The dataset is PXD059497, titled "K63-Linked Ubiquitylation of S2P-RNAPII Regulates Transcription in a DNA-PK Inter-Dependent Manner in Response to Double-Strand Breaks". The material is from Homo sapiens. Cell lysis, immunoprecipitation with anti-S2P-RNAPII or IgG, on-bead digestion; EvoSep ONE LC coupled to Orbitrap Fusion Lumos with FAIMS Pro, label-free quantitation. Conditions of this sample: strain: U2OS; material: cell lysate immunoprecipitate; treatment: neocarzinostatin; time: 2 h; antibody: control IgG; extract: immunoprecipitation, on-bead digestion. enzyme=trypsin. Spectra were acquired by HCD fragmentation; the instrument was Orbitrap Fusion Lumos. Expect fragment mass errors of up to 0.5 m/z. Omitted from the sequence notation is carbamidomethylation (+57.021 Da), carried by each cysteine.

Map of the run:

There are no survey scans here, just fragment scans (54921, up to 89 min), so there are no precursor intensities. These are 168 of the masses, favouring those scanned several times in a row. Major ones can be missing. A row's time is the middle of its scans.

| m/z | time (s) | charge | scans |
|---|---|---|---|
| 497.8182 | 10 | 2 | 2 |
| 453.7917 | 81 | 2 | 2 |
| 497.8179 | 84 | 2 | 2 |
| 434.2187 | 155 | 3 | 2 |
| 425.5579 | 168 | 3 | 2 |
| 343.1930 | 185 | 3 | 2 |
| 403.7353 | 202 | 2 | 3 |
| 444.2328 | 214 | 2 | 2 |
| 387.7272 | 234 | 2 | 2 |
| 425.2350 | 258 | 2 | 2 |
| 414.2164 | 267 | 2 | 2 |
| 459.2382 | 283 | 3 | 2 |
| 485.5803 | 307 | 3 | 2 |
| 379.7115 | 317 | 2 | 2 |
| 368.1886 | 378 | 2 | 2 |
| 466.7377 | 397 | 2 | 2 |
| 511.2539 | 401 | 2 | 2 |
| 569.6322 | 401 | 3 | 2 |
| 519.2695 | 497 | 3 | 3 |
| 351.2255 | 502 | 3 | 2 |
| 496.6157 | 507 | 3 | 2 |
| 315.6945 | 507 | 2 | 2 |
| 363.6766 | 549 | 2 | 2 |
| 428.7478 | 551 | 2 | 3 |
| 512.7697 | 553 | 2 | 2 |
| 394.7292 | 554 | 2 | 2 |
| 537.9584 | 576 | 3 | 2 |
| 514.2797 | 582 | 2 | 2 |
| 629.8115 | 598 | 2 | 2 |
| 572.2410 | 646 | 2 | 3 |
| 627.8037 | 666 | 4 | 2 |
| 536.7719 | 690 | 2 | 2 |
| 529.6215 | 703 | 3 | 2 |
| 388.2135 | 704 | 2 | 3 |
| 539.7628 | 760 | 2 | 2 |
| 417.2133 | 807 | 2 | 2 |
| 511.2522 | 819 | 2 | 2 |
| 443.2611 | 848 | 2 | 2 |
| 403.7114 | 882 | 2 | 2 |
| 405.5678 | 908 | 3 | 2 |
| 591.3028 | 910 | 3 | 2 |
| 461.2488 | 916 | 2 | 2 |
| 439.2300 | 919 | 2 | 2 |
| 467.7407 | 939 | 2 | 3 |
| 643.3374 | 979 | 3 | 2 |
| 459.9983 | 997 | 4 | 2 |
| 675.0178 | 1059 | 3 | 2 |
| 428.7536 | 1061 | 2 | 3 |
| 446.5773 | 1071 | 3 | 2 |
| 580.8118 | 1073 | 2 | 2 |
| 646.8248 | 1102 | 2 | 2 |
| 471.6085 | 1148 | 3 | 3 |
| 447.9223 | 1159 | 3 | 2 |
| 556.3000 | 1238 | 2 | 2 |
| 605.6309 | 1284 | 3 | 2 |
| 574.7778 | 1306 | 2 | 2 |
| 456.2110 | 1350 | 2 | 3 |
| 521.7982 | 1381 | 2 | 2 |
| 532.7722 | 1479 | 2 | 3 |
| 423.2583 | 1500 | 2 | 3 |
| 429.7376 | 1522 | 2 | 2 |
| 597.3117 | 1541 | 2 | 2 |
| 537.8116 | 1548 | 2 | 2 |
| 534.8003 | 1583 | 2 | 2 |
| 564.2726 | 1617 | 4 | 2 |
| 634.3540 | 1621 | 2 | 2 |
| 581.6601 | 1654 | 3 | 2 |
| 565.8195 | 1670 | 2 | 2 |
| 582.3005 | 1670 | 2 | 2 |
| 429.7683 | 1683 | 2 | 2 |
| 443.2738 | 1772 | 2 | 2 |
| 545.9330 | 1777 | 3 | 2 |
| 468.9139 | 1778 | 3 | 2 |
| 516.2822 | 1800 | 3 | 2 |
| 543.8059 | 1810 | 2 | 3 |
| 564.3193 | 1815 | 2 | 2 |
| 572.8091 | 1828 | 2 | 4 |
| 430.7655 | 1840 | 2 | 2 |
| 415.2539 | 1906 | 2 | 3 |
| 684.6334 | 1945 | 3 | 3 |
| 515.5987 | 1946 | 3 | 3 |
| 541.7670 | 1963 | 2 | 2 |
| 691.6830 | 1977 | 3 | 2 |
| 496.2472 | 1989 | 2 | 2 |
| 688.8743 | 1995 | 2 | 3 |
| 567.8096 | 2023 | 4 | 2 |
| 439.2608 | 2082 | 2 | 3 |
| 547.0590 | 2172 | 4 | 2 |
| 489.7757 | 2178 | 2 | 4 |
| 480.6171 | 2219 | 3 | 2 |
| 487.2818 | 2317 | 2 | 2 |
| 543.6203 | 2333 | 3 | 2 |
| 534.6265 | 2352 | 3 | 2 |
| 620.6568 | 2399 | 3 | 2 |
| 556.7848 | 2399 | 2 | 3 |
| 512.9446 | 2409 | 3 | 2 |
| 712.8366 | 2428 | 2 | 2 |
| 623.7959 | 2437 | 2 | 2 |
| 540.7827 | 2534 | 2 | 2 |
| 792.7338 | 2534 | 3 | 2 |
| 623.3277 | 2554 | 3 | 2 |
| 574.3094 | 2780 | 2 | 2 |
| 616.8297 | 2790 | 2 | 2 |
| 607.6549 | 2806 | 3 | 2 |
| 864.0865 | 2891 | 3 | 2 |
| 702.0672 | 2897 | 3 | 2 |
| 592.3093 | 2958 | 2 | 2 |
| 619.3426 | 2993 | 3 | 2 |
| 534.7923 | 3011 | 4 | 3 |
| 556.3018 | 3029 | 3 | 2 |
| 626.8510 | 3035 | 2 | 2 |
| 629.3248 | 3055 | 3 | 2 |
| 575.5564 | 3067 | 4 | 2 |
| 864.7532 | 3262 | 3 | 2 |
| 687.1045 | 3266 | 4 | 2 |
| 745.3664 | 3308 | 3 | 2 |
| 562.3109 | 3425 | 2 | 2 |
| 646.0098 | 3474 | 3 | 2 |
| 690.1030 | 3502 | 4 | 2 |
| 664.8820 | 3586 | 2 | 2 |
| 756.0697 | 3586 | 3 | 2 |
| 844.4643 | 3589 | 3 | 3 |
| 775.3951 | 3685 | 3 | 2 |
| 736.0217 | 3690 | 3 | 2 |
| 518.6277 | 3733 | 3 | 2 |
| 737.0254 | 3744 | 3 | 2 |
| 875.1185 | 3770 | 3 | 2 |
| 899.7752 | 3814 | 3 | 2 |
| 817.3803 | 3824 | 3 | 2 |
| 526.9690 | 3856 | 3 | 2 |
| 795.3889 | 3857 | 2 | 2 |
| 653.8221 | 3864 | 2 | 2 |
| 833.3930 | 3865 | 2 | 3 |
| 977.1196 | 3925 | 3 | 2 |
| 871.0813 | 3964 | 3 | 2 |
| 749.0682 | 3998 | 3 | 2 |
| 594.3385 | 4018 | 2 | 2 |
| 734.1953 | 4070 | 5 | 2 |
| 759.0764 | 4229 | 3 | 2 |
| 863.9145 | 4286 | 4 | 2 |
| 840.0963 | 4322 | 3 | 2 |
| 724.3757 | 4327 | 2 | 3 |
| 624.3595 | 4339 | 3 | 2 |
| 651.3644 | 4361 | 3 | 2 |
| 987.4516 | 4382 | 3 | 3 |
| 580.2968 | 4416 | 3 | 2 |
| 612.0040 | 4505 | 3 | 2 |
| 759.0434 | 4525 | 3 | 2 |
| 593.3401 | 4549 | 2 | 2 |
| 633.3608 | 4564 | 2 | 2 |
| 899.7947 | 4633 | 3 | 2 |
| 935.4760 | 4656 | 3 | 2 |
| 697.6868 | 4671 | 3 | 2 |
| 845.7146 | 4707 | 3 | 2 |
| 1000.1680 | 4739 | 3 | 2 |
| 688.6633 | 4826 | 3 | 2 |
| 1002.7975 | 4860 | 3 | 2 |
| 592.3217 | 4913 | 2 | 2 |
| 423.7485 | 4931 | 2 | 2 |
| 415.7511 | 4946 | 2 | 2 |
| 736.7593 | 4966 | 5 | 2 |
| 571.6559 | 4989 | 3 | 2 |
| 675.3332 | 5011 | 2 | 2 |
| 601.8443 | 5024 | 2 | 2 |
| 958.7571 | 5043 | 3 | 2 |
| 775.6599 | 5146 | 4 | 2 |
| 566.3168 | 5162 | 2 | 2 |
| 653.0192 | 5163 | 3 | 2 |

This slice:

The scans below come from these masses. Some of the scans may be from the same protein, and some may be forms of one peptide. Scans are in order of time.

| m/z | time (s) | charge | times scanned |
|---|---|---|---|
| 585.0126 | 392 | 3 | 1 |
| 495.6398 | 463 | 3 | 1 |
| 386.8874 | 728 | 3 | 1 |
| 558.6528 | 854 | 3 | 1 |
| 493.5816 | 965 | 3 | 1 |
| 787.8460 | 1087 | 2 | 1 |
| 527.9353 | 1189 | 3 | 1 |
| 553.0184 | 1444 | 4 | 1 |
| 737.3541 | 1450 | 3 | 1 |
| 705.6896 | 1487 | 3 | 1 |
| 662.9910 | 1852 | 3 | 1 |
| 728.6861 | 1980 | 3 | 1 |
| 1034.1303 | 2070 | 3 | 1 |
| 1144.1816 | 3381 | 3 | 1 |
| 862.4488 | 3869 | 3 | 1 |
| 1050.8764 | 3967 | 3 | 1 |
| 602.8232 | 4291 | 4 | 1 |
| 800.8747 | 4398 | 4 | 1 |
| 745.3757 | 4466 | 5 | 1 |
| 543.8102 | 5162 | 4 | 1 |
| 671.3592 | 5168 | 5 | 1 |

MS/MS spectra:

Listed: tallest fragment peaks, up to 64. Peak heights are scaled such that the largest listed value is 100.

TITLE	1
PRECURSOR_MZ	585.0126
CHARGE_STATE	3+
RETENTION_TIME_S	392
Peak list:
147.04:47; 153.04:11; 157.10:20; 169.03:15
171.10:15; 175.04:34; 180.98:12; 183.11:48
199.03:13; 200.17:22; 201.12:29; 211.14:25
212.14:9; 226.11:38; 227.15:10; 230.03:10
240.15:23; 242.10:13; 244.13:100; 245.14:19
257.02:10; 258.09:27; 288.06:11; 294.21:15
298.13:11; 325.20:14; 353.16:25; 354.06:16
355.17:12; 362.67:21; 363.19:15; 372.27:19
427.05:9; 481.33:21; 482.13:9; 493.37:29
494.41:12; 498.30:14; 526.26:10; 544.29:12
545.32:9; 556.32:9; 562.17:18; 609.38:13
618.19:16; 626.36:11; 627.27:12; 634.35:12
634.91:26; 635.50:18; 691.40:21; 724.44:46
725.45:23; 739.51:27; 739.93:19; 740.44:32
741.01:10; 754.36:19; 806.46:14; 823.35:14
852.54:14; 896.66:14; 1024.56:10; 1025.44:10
Hits:
1. SSTPLSEAKKPAALKPK | almost certain
Peak identities: y2 = 244.13, y1 = 147.04, y7 = 724.44, y2-H2O = 226.11, b2 = 175.04, b3-H2O = 258.09, y14++ = 739.51, y7 13C = 725.45, y7++ = 362.67, b14++ or y13++ = 691.40, y3 = 372.27, y8 = 852.54, y6-H2O = 609.38, y12++ = 634.35, y6 = 627.27, y10++ = 526.26, y5 = 556.32, y8++ = 427.05

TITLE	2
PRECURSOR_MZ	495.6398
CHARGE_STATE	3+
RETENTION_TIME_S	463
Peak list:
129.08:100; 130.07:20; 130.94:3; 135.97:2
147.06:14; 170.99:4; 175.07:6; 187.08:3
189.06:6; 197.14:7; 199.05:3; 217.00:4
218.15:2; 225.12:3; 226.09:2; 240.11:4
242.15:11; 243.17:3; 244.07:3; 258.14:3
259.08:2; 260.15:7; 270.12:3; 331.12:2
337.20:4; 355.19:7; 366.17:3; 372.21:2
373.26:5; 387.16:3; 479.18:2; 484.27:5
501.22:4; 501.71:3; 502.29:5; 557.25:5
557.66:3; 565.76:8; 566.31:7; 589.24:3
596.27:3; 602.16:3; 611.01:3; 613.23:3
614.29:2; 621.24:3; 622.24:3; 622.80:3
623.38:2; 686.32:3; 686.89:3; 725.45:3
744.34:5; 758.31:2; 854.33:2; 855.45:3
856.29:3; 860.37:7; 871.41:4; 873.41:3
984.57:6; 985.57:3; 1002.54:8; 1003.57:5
Hits:
1. LKIKEENEKLLK | almost certain
Peak identities: y1-H2O = 129.08, y1 = 147.06, y9++ = 565.76, y8 = 1002.54, y2 = 260.15, y6 = 744.34, y8 13C = 1003.57, y3 = 373.26, b3-H2O = 337.20, b2-NH3 = 225.12, y7 = 873.41, y8++ = 501.71, b7 = 855.45

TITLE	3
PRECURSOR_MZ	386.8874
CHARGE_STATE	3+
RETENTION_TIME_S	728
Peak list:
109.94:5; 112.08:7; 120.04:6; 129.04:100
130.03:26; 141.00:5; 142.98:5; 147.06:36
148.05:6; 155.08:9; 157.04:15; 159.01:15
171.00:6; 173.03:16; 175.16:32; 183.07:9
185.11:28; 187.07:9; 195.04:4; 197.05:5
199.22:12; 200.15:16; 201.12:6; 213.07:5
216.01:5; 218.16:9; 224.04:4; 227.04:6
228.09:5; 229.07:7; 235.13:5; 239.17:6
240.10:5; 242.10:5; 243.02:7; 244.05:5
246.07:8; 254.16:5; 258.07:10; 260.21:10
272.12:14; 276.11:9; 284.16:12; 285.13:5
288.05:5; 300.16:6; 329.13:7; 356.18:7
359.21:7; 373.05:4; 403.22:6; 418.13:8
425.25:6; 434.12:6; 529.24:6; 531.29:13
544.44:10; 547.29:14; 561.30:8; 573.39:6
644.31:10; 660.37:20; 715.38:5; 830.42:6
Hits:
1. QALSEVTAALR | highly likely
Peak identities: y1 = 175.16, b2 = 200.15, y1-H2O or b3++ = 157.04, y5 = 531.29, b2-NH3 = 183.07, y3 = 359.21, b5 = 529.24

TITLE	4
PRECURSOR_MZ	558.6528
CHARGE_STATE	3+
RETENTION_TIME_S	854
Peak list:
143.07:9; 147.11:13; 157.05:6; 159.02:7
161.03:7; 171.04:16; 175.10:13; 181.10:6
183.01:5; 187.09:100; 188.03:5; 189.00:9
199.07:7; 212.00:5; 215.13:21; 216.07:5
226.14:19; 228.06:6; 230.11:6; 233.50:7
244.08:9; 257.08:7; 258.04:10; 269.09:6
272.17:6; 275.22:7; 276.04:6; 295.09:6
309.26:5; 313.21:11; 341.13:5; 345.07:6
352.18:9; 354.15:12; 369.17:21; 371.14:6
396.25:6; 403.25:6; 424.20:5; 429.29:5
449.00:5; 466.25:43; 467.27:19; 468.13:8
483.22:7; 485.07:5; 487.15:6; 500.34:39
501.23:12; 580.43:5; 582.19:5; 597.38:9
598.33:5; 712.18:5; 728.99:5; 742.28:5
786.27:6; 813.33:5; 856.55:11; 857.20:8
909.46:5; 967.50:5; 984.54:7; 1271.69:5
Hits:
1. TLSTSSIQNEIPKKK | almost certain
Peak identities: a2 = 187.09, b9++ = 466.25, y4 = 500.34, b2 = 215.13, y1 = 147.11, y4 13C = 501.23, y7 = 856.55, y2-NH3 = 258.04, y2 = 275.22, y8 = 984.54

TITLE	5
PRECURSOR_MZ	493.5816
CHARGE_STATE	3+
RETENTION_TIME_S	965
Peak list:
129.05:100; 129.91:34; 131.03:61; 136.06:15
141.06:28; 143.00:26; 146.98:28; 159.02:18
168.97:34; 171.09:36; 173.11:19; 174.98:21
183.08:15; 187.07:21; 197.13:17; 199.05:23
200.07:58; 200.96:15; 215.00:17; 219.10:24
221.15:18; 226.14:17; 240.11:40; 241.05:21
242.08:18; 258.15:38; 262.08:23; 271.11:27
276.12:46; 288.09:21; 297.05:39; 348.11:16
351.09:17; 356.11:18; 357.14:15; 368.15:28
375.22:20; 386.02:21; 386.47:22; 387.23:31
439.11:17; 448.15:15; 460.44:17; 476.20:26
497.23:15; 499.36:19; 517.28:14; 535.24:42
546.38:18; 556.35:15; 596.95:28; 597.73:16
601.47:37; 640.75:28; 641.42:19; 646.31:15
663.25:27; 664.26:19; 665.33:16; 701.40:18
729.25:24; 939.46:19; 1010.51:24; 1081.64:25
Hits:
1. TPAQAAFEKMQEK | almost certain
Peak identities: y1-H2O = 129.05, y2 = 276.12, y4 = 535.24, a2 = 171.09, y11++ = 640.75, y1 = 146.98, y5 = 663.25, y9 = 1081.64, y8 = 1010.51, b2 = 199.05, y7 = 939.46, y5-NH3 = 646.31, y4-H2O = 517.28

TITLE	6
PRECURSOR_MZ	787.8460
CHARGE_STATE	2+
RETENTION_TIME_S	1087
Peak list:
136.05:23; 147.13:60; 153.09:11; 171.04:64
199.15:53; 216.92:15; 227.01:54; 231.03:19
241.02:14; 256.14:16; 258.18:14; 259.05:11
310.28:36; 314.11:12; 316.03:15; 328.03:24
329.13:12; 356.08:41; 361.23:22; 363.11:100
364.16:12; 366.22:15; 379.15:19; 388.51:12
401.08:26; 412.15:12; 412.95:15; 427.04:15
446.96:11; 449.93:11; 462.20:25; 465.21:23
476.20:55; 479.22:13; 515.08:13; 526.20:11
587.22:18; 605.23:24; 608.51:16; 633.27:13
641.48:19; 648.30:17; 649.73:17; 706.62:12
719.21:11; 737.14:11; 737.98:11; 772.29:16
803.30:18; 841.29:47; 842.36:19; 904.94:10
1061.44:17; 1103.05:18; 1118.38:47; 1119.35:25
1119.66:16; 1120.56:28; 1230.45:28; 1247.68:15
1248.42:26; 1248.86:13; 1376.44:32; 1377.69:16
Hits:
1. TPEEGGYSYDISEK | almost certain
Peak identities: y3 = 363.11, a2 = 171.04, y1 = 147.13, y4 = 476.20, b2 = 199.15, y10 = 1118.38, y7 = 841.29, y12 = 1376.44, y11-NH3 = 1230.45, y10 13C = 1119.35, b3 = 328.03, imm Y = 136.05, y7 13C = 842.36, b8-H2O = 803.30, y9 = 1061.44, y3 13C = 364.16

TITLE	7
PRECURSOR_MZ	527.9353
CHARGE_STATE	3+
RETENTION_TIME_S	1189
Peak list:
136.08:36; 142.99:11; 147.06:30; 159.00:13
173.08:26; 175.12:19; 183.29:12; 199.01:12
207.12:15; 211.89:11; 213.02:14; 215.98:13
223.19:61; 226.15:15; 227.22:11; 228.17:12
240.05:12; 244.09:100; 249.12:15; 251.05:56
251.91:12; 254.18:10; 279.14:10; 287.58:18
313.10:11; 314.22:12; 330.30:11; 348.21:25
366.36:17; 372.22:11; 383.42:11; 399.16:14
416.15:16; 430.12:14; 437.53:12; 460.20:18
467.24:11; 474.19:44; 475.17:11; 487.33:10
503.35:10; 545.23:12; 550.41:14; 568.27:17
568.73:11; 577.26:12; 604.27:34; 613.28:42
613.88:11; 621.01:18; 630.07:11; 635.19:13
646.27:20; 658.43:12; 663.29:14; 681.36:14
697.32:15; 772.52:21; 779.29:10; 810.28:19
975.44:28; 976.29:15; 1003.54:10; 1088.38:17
Hits:
1. HLDTLTEHYDIPK | almost certain
Peak identities: y2 = 244.09, a2 = 223.19, b2 = 251.05, b8++ = 474.19, b10++ = 613.28, imm Y = 136.08, b10-H2O++ = 604.27, y1 = 147.06, b3-H2O = 348.21, y6 = 772.52, b7 = 810.28, y2-H2O = 226.15, b6 = 681.36, y5 = 635.19, b4 = 467.24

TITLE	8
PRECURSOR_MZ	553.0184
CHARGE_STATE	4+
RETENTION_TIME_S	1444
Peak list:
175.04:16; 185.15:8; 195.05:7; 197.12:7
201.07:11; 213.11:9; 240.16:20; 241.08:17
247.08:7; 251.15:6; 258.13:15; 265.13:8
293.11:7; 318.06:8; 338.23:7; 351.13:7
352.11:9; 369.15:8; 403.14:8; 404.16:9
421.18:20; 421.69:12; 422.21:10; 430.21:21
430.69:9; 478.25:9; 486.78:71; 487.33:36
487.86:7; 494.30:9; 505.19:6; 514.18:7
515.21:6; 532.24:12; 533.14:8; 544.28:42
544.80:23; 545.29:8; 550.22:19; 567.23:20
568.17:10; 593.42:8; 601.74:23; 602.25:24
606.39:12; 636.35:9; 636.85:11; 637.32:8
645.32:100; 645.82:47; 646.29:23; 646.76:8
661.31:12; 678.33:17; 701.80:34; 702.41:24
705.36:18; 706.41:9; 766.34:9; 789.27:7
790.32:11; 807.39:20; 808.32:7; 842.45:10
Hits:
1. KEYEQELSDDLHVERYR | almost certain
Peak identities: y10++ = 645.32, y7++ = 486.78, y8++ = 544.28, y11++ = 701.80, y9++ = 602.25, b6 = 807.39, b2-H2O = 240.16, b3 = 421.18, b4 = 550.22, y5-NH3 = 705.36, b5 = 678.33, y1 = 175.04, b2 = 258.13, b4-H2O = 532.24, b5-NH3 = 661.31, b6-NH3 = 790.32, y6-NH3 = 842.45, y12++ = 766.34, y3 = 494.30, b3-NH3 or b6++ = 404.16, y5-NH3 13C = 706.41, b3-H2O = 403.14, y2 = 338.23, b6 13C = 808.32, b6-H2O = 789.27

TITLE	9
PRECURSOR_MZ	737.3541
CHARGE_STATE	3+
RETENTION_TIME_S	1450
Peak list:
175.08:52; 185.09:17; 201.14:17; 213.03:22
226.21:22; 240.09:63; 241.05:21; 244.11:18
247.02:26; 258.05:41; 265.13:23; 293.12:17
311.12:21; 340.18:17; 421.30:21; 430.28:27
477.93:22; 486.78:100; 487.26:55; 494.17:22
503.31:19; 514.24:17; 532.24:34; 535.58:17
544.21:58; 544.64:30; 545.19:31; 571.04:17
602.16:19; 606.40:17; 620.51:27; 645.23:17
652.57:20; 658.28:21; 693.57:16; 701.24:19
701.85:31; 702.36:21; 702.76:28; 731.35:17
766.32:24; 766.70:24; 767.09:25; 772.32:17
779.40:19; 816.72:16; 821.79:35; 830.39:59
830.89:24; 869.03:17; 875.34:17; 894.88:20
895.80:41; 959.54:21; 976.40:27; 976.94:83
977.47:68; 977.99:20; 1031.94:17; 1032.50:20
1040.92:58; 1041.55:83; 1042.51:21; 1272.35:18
Hits:
1. KEYEQELSDDLHVERYR picked at isotope +1 | almost certain
Peak identities: y7++ = 486.78, y15++ = 976.94, b2-H2O = 240.09, y13++ = 830.39, y16++ = 1040.92, y8++ = 544.21, y1 = 175.08, b2 = 258.05, b4-H2O = 532.24, y11++ = 701.85, y6++ = 430.28, y12++ = 766.70, y3 = 494.17, b3 = 421.30, y14++ = 894.88, a6 = 779.40, y9++ = 602.16, y10++ = 645.23, precursor-H2O+++ = 731.35

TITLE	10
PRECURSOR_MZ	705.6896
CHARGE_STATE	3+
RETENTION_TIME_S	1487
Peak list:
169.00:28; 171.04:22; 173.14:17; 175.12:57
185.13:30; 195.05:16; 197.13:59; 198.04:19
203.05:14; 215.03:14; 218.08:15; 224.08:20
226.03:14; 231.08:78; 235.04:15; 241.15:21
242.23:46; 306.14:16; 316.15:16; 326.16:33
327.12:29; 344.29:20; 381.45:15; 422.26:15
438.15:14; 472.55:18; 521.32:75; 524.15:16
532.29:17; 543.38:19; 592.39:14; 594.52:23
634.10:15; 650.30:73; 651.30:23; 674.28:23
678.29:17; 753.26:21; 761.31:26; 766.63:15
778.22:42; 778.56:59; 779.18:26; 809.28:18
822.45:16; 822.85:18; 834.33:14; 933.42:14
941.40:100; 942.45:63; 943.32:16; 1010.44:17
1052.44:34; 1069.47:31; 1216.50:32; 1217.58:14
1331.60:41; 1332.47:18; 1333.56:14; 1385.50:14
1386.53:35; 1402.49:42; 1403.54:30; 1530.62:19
Hits:
1. KITELKADFQYQESQMR | almost certain
Peak identities: y7 = 941.40, y4 = 521.32, y5 = 650.30, y7 13C = 942.45, y1 = 175.12, b2 = 242.23, y11 = 1402.49, y6 = 778.22, y10 = 1331.60, y9 = 1216.50, y8 = 1069.47, y11 13C = 1403.54, y6-NH3 = 761.31, y5 13C = 651.30, y12 = 1530.62, y10 13C = 1332.47, y13++ = 822.85, b13+++ = 532.29, b9++ = 524.15, y2 = 306.14, y9 13C = 1217.58

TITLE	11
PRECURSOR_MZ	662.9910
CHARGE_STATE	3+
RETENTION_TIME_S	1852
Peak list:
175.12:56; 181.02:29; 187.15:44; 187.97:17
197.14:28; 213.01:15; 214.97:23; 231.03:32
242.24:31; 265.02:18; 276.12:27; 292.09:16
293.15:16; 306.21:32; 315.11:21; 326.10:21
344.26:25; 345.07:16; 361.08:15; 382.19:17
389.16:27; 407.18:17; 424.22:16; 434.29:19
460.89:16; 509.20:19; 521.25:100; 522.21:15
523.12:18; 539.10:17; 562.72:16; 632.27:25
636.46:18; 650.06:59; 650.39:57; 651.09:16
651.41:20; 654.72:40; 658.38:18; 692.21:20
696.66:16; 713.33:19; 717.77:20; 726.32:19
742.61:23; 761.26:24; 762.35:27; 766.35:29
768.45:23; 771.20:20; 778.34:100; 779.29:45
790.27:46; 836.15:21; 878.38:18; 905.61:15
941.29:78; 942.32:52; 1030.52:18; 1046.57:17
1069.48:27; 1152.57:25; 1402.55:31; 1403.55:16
Relative to scan 10, the neutral mass is about 128.10 Da lighter. Shared peaks include that scan's y1, y2, y4, y5, y6, y7, y8 and y11.
Hits:
1. ITELKADFQYQESQMR | almost certain
Peak identities: y4 = 521.25, y6 = 778.34, y7 = 941.29, y5 = 650.06, y1 = 175.12, y7 13C = 942.32, y6 13C = 779.29, a2 = 187.15, y2 = 306.21, y11 = 1402.55, b2-H2O = 197.14, y8 = 1069.48, y5-H2O = 632.27, b3 = 344.26, y6-NH3 = 761.26, b13-H2O++ = 768.45, b2 = 214.97, b3-H2O or y5++ = 326.10, y3 = 434.29, b9 = 1046.57, y11 13C = 1403.55, y4 13C = 522.21

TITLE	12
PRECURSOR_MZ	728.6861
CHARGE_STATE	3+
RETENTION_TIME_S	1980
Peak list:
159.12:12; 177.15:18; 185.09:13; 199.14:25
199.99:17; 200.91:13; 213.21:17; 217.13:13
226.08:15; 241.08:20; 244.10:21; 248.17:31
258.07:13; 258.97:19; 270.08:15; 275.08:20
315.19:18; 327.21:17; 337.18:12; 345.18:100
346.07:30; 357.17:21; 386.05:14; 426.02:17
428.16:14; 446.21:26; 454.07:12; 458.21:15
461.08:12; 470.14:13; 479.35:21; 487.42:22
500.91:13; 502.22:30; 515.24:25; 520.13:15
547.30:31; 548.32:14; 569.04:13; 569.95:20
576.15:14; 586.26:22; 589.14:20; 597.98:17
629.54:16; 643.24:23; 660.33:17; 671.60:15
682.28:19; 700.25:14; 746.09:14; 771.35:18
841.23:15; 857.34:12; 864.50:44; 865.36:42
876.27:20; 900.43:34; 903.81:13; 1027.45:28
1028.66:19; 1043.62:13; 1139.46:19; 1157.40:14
Hits:
1. DKAAEAGGAEEQYGFLTTPTK | almost certain
Peak identities: y3 = 345.18, y8 = 864.50, b10 = 900.43, y2 = 248.17, y5 = 547.30, y9 = 1027.45, y4 = 446.21, b5 or b11++ = 515.24, b7 = 643.24, b6 = 586.26, b2 = 244.10, b8-H2O = 682.28, b12-H2O = 1139.46, b3 = 315.19, b9 or y14++ = 771.35, y3-H2O = 327.21, y6 = 660.33, b2-H2O = 226.08, b8 = 700.25, b12 = 1157.40, y5 13C = 548.32, b5++ = 258.07

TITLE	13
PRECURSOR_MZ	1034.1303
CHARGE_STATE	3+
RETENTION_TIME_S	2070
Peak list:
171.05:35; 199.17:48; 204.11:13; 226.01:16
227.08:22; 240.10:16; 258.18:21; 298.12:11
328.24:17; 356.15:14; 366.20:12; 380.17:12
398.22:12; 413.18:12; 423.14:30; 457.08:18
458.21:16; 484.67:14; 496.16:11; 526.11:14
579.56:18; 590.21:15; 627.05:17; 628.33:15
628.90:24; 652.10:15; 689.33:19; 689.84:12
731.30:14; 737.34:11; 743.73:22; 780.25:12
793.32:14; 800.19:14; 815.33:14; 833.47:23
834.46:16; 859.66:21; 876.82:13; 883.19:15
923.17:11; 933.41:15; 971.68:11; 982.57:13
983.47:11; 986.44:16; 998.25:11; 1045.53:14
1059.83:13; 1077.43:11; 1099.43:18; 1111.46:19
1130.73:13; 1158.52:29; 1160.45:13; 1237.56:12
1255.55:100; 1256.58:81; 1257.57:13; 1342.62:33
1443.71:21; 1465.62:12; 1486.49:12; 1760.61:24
Hits:
1. TPEEGGYSYDISEKTTSPPEVSGYSYEK | highly likely
Peak identities: y11 = 1255.55, y11 13C = 1256.58, b2 = 199.17, a2 = 171.05, y12 = 1342.62, y10 = 1158.52, y7 = 833.47, y13 = 1443.71, y2-H2O = 258.18, y5 = 689.33, b10 = 1099.43, b4 = 457.08, b3 = 328.24, y7 13C = 834.46, y11++ = 628.33, a8 = 793.32, y7-H2O = 815.33, y11-H2O = 1237.56, b5-H2O = 496.16

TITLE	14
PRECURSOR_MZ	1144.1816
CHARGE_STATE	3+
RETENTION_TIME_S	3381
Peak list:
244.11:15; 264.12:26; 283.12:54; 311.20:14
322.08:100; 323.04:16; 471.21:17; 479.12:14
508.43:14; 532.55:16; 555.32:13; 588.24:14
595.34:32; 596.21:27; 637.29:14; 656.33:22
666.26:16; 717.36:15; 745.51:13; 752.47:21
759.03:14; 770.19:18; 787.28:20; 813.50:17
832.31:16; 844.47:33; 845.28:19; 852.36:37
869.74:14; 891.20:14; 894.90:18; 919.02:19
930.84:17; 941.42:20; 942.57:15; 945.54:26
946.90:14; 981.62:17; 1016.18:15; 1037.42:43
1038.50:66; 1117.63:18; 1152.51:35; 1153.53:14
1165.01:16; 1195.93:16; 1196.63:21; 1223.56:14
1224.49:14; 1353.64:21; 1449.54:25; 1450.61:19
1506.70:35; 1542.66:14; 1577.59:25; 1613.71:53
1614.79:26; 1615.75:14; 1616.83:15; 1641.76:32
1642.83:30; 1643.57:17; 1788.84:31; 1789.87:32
Hits:
1. DRWEEAGPPSALSSSAPGQGPEADGQWASADFR picked at isotope +1 | highly likely
Peak identities: y2 = 322.08, b9 = 1038.50, y9 = 1037.42, y7 = 852.36, y14 = 1506.70, y10 = 1152.51, b7 = 844.47, y5 = 595.34, y17 13C = 1789.87, b16 = 1641.76, y17 = 1788.84, b16 13C = 1642.83, y13 = 1449.54, b11 or y24++ = 1196.63, b8 = 941.42, b6 = 787.28, y13 13C = 1450.61, b7 13C = 845.28, y22++ = 1117.63, y17++ = 894.90, y18++ = 930.84, b8++ = 471.21, y6 = 666.26, b8 13C = 942.57, a2 = 244.11, b17++ = 869.74, y11 = 1223.56, y10 13C = 1153.53

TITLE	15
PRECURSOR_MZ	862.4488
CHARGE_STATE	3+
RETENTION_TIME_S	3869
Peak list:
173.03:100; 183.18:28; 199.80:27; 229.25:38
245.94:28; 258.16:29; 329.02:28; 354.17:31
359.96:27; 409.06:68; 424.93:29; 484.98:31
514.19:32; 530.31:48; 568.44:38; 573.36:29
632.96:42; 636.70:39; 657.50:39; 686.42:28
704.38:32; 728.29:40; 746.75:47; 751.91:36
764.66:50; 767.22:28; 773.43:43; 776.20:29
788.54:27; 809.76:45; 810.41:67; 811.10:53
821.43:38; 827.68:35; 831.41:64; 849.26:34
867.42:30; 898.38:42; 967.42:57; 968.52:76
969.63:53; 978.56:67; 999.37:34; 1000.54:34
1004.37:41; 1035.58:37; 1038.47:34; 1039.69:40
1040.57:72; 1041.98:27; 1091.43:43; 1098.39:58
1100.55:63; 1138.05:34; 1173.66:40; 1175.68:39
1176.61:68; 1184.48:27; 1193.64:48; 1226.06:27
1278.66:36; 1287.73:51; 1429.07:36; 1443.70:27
Hits:
1. EGKAAEAVAAAVGTGATTAAVMAAAGIAAI | about even
2. SLGLVDRNNEPLTHAMYNLASLR picked at isotope +1 | less likely
More than one sequence is compatible with the scan.
Peak identities for the first candidate: b26++ = 1100.55, b10 = 898.38, b17++ = 728.29, y8 = 657.50, b5++ = 229.25, b23++ = 1000.54, b7++ = 329.02, y9 = 788.54

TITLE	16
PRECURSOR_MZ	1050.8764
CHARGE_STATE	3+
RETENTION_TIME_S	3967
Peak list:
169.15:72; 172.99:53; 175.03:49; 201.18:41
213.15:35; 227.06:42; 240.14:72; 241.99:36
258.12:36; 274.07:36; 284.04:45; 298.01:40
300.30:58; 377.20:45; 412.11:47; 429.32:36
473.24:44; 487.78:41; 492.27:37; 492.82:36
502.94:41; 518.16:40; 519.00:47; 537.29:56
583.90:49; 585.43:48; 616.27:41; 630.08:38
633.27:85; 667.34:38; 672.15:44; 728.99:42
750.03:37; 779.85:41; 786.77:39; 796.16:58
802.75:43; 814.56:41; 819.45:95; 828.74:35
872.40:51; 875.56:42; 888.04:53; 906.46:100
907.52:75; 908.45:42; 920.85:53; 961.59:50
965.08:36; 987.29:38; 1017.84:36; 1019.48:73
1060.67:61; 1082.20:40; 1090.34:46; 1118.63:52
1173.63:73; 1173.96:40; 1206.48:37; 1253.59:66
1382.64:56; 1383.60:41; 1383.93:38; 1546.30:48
Hits:
1. VLSPLRSPPLIGSESAYESFLSADDKASGR picked at isotope +1 | almost certain
Peak identities: y9 = 906.46, y8 = 819.45, y6 = 633.27, y10 = 1019.48, b11 = 1173.63, y12 = 1253.59, b10 = 1060.67, b3 = 300.30, y13 = 1382.64, y1 = 175.03, b7++ = 377.20, y13 13C = 1383.60, y5 = 518.16, b5-H2O = 492.27, y29+++ = 1017.84, b2 = 213.15

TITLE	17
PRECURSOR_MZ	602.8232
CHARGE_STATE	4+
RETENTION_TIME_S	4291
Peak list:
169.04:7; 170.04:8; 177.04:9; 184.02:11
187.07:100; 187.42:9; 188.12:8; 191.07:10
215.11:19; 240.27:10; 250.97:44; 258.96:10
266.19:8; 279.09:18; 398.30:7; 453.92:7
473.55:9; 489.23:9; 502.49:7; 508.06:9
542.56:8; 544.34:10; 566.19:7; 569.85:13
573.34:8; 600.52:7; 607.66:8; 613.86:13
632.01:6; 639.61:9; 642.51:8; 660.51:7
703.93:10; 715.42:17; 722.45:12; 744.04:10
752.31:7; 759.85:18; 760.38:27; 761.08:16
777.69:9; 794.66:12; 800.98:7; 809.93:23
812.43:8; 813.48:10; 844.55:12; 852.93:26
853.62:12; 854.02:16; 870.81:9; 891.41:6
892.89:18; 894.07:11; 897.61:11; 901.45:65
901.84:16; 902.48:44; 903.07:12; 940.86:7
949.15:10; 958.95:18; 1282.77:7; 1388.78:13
Hits:
1. TIDYNPSVIKYLENRIWQR | highly likely
Peak identities: a2 = 187.07, y14++ = 901.45, y13++ = 852.93, y12++ = 809.93, b2 = 215.11, y15++ = 958.95, y11++ or b13-H2O++ = 759.85, y10-NH3 = 1388.78, y3 = 489.23, y9++ or y15+++ = 639.61, b10++ = 566.19, b9++ = 502.49

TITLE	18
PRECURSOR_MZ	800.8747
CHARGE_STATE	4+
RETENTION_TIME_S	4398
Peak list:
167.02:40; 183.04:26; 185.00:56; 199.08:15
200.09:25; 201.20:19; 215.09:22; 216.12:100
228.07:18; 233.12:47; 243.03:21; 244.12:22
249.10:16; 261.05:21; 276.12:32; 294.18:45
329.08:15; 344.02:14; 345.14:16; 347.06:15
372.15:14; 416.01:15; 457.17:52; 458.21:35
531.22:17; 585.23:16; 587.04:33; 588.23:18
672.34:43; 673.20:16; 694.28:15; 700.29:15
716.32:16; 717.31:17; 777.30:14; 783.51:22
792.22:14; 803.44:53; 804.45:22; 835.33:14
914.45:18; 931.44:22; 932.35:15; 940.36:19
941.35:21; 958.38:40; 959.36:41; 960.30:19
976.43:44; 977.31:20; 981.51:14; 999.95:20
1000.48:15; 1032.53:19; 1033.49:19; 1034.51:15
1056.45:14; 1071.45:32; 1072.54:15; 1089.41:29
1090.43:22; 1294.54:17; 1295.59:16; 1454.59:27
Hits:
1. EMTNEEKNIITNLSKCDFTQMSQYFK picked at isotope +1 | highly likely
Peak identities: y6 = 803.44, y3 = 457.17, a2 = 233.12, y2 = 294.18, b8 = 976.43, y5 = 672.34, b8-NH3 = 959.36, b8-H2O = 958.38, b9-H2O = 1071.45, y2-H2O = 276.12, b9 = 1089.41, y11 = 1454.59, b9 13C = 1090.43, y7 = 931.44, y6 13C = 804.45, b2-H2O = 243.03, b2 = 261.05, y16++ = 999.95, b8 13C = 977.31, b8-NH3 13C = 960.30, y8 = 1032.53, y7-NH3 = 914.45, y10 = 1294.54, y5 13C = 673.20, b6-H2O = 716.32, y4 = 585.23, y10 13C = 1295.59, y7 13C = 932.35, b9-H2O 13C = 1072.54, y13++ = 835.33, y17++ = 1056.45

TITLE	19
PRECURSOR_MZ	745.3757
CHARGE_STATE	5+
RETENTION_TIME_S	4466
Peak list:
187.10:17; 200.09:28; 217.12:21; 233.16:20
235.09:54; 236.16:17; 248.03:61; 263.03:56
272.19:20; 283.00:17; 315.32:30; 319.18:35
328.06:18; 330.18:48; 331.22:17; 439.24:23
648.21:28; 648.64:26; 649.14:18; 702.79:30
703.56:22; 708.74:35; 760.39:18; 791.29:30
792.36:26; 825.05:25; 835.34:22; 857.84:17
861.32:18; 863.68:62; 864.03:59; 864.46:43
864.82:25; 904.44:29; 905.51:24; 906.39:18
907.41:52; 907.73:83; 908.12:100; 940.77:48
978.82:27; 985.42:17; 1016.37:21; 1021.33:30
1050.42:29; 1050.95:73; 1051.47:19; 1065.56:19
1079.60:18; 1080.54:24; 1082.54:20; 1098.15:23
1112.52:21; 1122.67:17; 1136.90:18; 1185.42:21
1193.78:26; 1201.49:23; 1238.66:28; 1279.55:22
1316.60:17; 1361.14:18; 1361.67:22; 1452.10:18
Hits:
1. AKDFLTDLVMSEVDRCGEHDVLIFRENTIATK | almost certain
Peak identities: y23+++ = 907.73, y22+++ = 863.68, y2 = 248.03, b16++ or y24+++ = 940.77, y3 = 319.18, b7 = 791.29, b8 = 904.44, y27+++ = 1050.42, b2 = 200.09, y18++ = 1080.54, b28+++ = 1098.15, y13++ = 760.39, y23++ = 1361.14, y9 = 1079.60, b9-H2O = 985.42

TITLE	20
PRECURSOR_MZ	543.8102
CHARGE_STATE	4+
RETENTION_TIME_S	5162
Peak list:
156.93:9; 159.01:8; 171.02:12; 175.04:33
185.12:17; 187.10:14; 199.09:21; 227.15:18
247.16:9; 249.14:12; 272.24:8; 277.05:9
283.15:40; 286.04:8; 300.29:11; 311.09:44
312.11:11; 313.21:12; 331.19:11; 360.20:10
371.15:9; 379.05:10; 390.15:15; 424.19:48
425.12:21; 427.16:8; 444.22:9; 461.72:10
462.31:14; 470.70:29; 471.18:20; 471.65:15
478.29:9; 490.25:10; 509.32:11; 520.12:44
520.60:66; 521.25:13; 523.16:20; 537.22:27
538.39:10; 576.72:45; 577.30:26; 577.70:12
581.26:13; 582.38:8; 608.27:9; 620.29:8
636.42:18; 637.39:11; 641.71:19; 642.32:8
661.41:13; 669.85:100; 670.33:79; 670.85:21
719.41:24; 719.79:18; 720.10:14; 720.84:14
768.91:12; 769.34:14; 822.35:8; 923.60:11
Hits:
1. FYLLVVVGEIVTEEHLRR | almost certain
Peak identities: y11++ = 669.85, b3 = 424.19, y9++ = 576.72, b2 = 311.09, a2 = 283.15, y1 = 175.04, y7++ = 470.70, b4 = 537.22, y12++ = 719.41, b5 = 636.42, y13++ = 769.34, y4 = 581.26, y2-H2O = 313.21, y2 = 331.19, b4 13C = 538.39, y3 = 444.22, y6-NH3 = 822.35

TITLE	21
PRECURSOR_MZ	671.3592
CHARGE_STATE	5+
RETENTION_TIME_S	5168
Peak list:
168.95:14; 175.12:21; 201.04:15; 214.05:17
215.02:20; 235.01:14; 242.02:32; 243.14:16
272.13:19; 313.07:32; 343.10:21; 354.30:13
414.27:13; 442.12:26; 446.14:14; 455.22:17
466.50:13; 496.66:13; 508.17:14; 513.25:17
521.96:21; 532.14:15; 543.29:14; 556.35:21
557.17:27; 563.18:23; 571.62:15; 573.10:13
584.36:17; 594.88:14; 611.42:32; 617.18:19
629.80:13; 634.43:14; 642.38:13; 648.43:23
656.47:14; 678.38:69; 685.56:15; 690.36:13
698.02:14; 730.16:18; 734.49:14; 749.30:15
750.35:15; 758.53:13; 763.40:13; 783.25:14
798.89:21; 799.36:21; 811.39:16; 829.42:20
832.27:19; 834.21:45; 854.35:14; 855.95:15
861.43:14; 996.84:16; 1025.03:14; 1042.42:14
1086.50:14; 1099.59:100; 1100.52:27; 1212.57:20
Hits:
1. AAEAVAAAVGTGATTAAVMAAAGIAAIGPAKELEAER picked at isotope +1 | highly likely
Peak identities: y10 = 1099.59, y17++ or b20-H2O++ = 834.21, y10 13C = 1100.52, b5 = 442.12, y9++ = 521.96, y1 = 175.12, b4 = 343.10, y11 = 1212.57, y5 = 617.18, b3 = 272.13, b7 = 584.36, b6 = 513.25, b10 = 811.39, y14++ = 734.49, y9 = 1042.42, y12++ = 642.38

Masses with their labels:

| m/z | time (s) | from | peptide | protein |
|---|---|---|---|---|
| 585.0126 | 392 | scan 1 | SSTPLSEAKKPAALKPK | MAP1B |
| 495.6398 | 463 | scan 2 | LKIKEENEKLLK | TOP1 |
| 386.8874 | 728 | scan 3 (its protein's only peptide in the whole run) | QALSEVTAALR | STIM1 (rests on one peptide) |
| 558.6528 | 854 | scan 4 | TLSTSSIQNEIPKKK | FAM76A |
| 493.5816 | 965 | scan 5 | TPAQAAFEKMQEK | FAM32A |
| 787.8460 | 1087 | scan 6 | TPEEGGYSYDISEK | MAP1B |
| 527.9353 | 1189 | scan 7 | HLDTLTEHYDIPK | FAM32A |
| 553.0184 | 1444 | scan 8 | KEYEQELSDDLHVERYR | MRPL55 |
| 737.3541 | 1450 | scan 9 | KEYEQELSDDLHVERYR picked at isotope +1 | MRPL55 |
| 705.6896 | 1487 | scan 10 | KITELKADFQYQESQMR | FAM76A |
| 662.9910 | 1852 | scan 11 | ITELKADFQYQESQMR | FAM76A |
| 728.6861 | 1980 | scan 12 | DKAAEAGGAEEQYGFLTTPTK | MAP1B |
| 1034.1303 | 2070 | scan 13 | TPEEGGYSYDISEKTTSPPEVSGYSYEK | MAP1B |
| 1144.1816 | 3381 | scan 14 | DRWEEAGPPSALSSSAPGQGPEADGQWASADFR picked at isotope +1 | DIDO1 |
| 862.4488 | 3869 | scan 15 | EGKAAEAVAAAVGTGATTAAVMAAAGIAAI (only a guess) | MAP1B, if the peptide is right |
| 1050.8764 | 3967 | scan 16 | VLSPLRSPPLIGSESAYESFLSADDKASGR picked at isotope +1 | MAP1B |
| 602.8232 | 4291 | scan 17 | TIDYNPSVIKYLENRIWQR | WDR33 |
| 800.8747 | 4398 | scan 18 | EMTNEEKNIITNLSKCDFTQMSQYFK picked at isotope +1 | TOP1 |
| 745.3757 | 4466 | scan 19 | AKDFLTDLVMSEVDRCGEHDVLIFRENTIATK | RASAL2 |
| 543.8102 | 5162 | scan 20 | FYLLVVVGEIVTEEHLRR | MAP1B |
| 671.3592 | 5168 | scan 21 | AAEAVAAAVGTGATTAAVMAAAGIAAIGPAKELEAER picked at isotope +1 | MAP1B |

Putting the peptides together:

- Scans 1, 6, 12, 13, 16, 20 and 21: 7 peptides of Microtubule-associated protein 1B (MAP1B, P46821). These scans cover residues 37-54, 742-758, 791-827, 1050-1070, 1394-1423 and 1949-1976 of its 2468 residues. Scan 15 may belong here too.
- Scans 2 and 18: 2 peptides of DNA topoisomerase 1 (TOP1, P11387). These scans cover residues 285-310 and 325-336 of its 765 residues.
- Scans 4, 10 and 11: 3 peptides of Protein FAM76A (FAM76A, Q8TAV0). These scans cover residues 174-188 and 245-261 of its 307 residues.
- Scans 5 and 7: 2 peptides of Protein FAM32A (FAM32A, Q9Y421). These scans cover residues 59-71 and 95-107 of its 112 residues.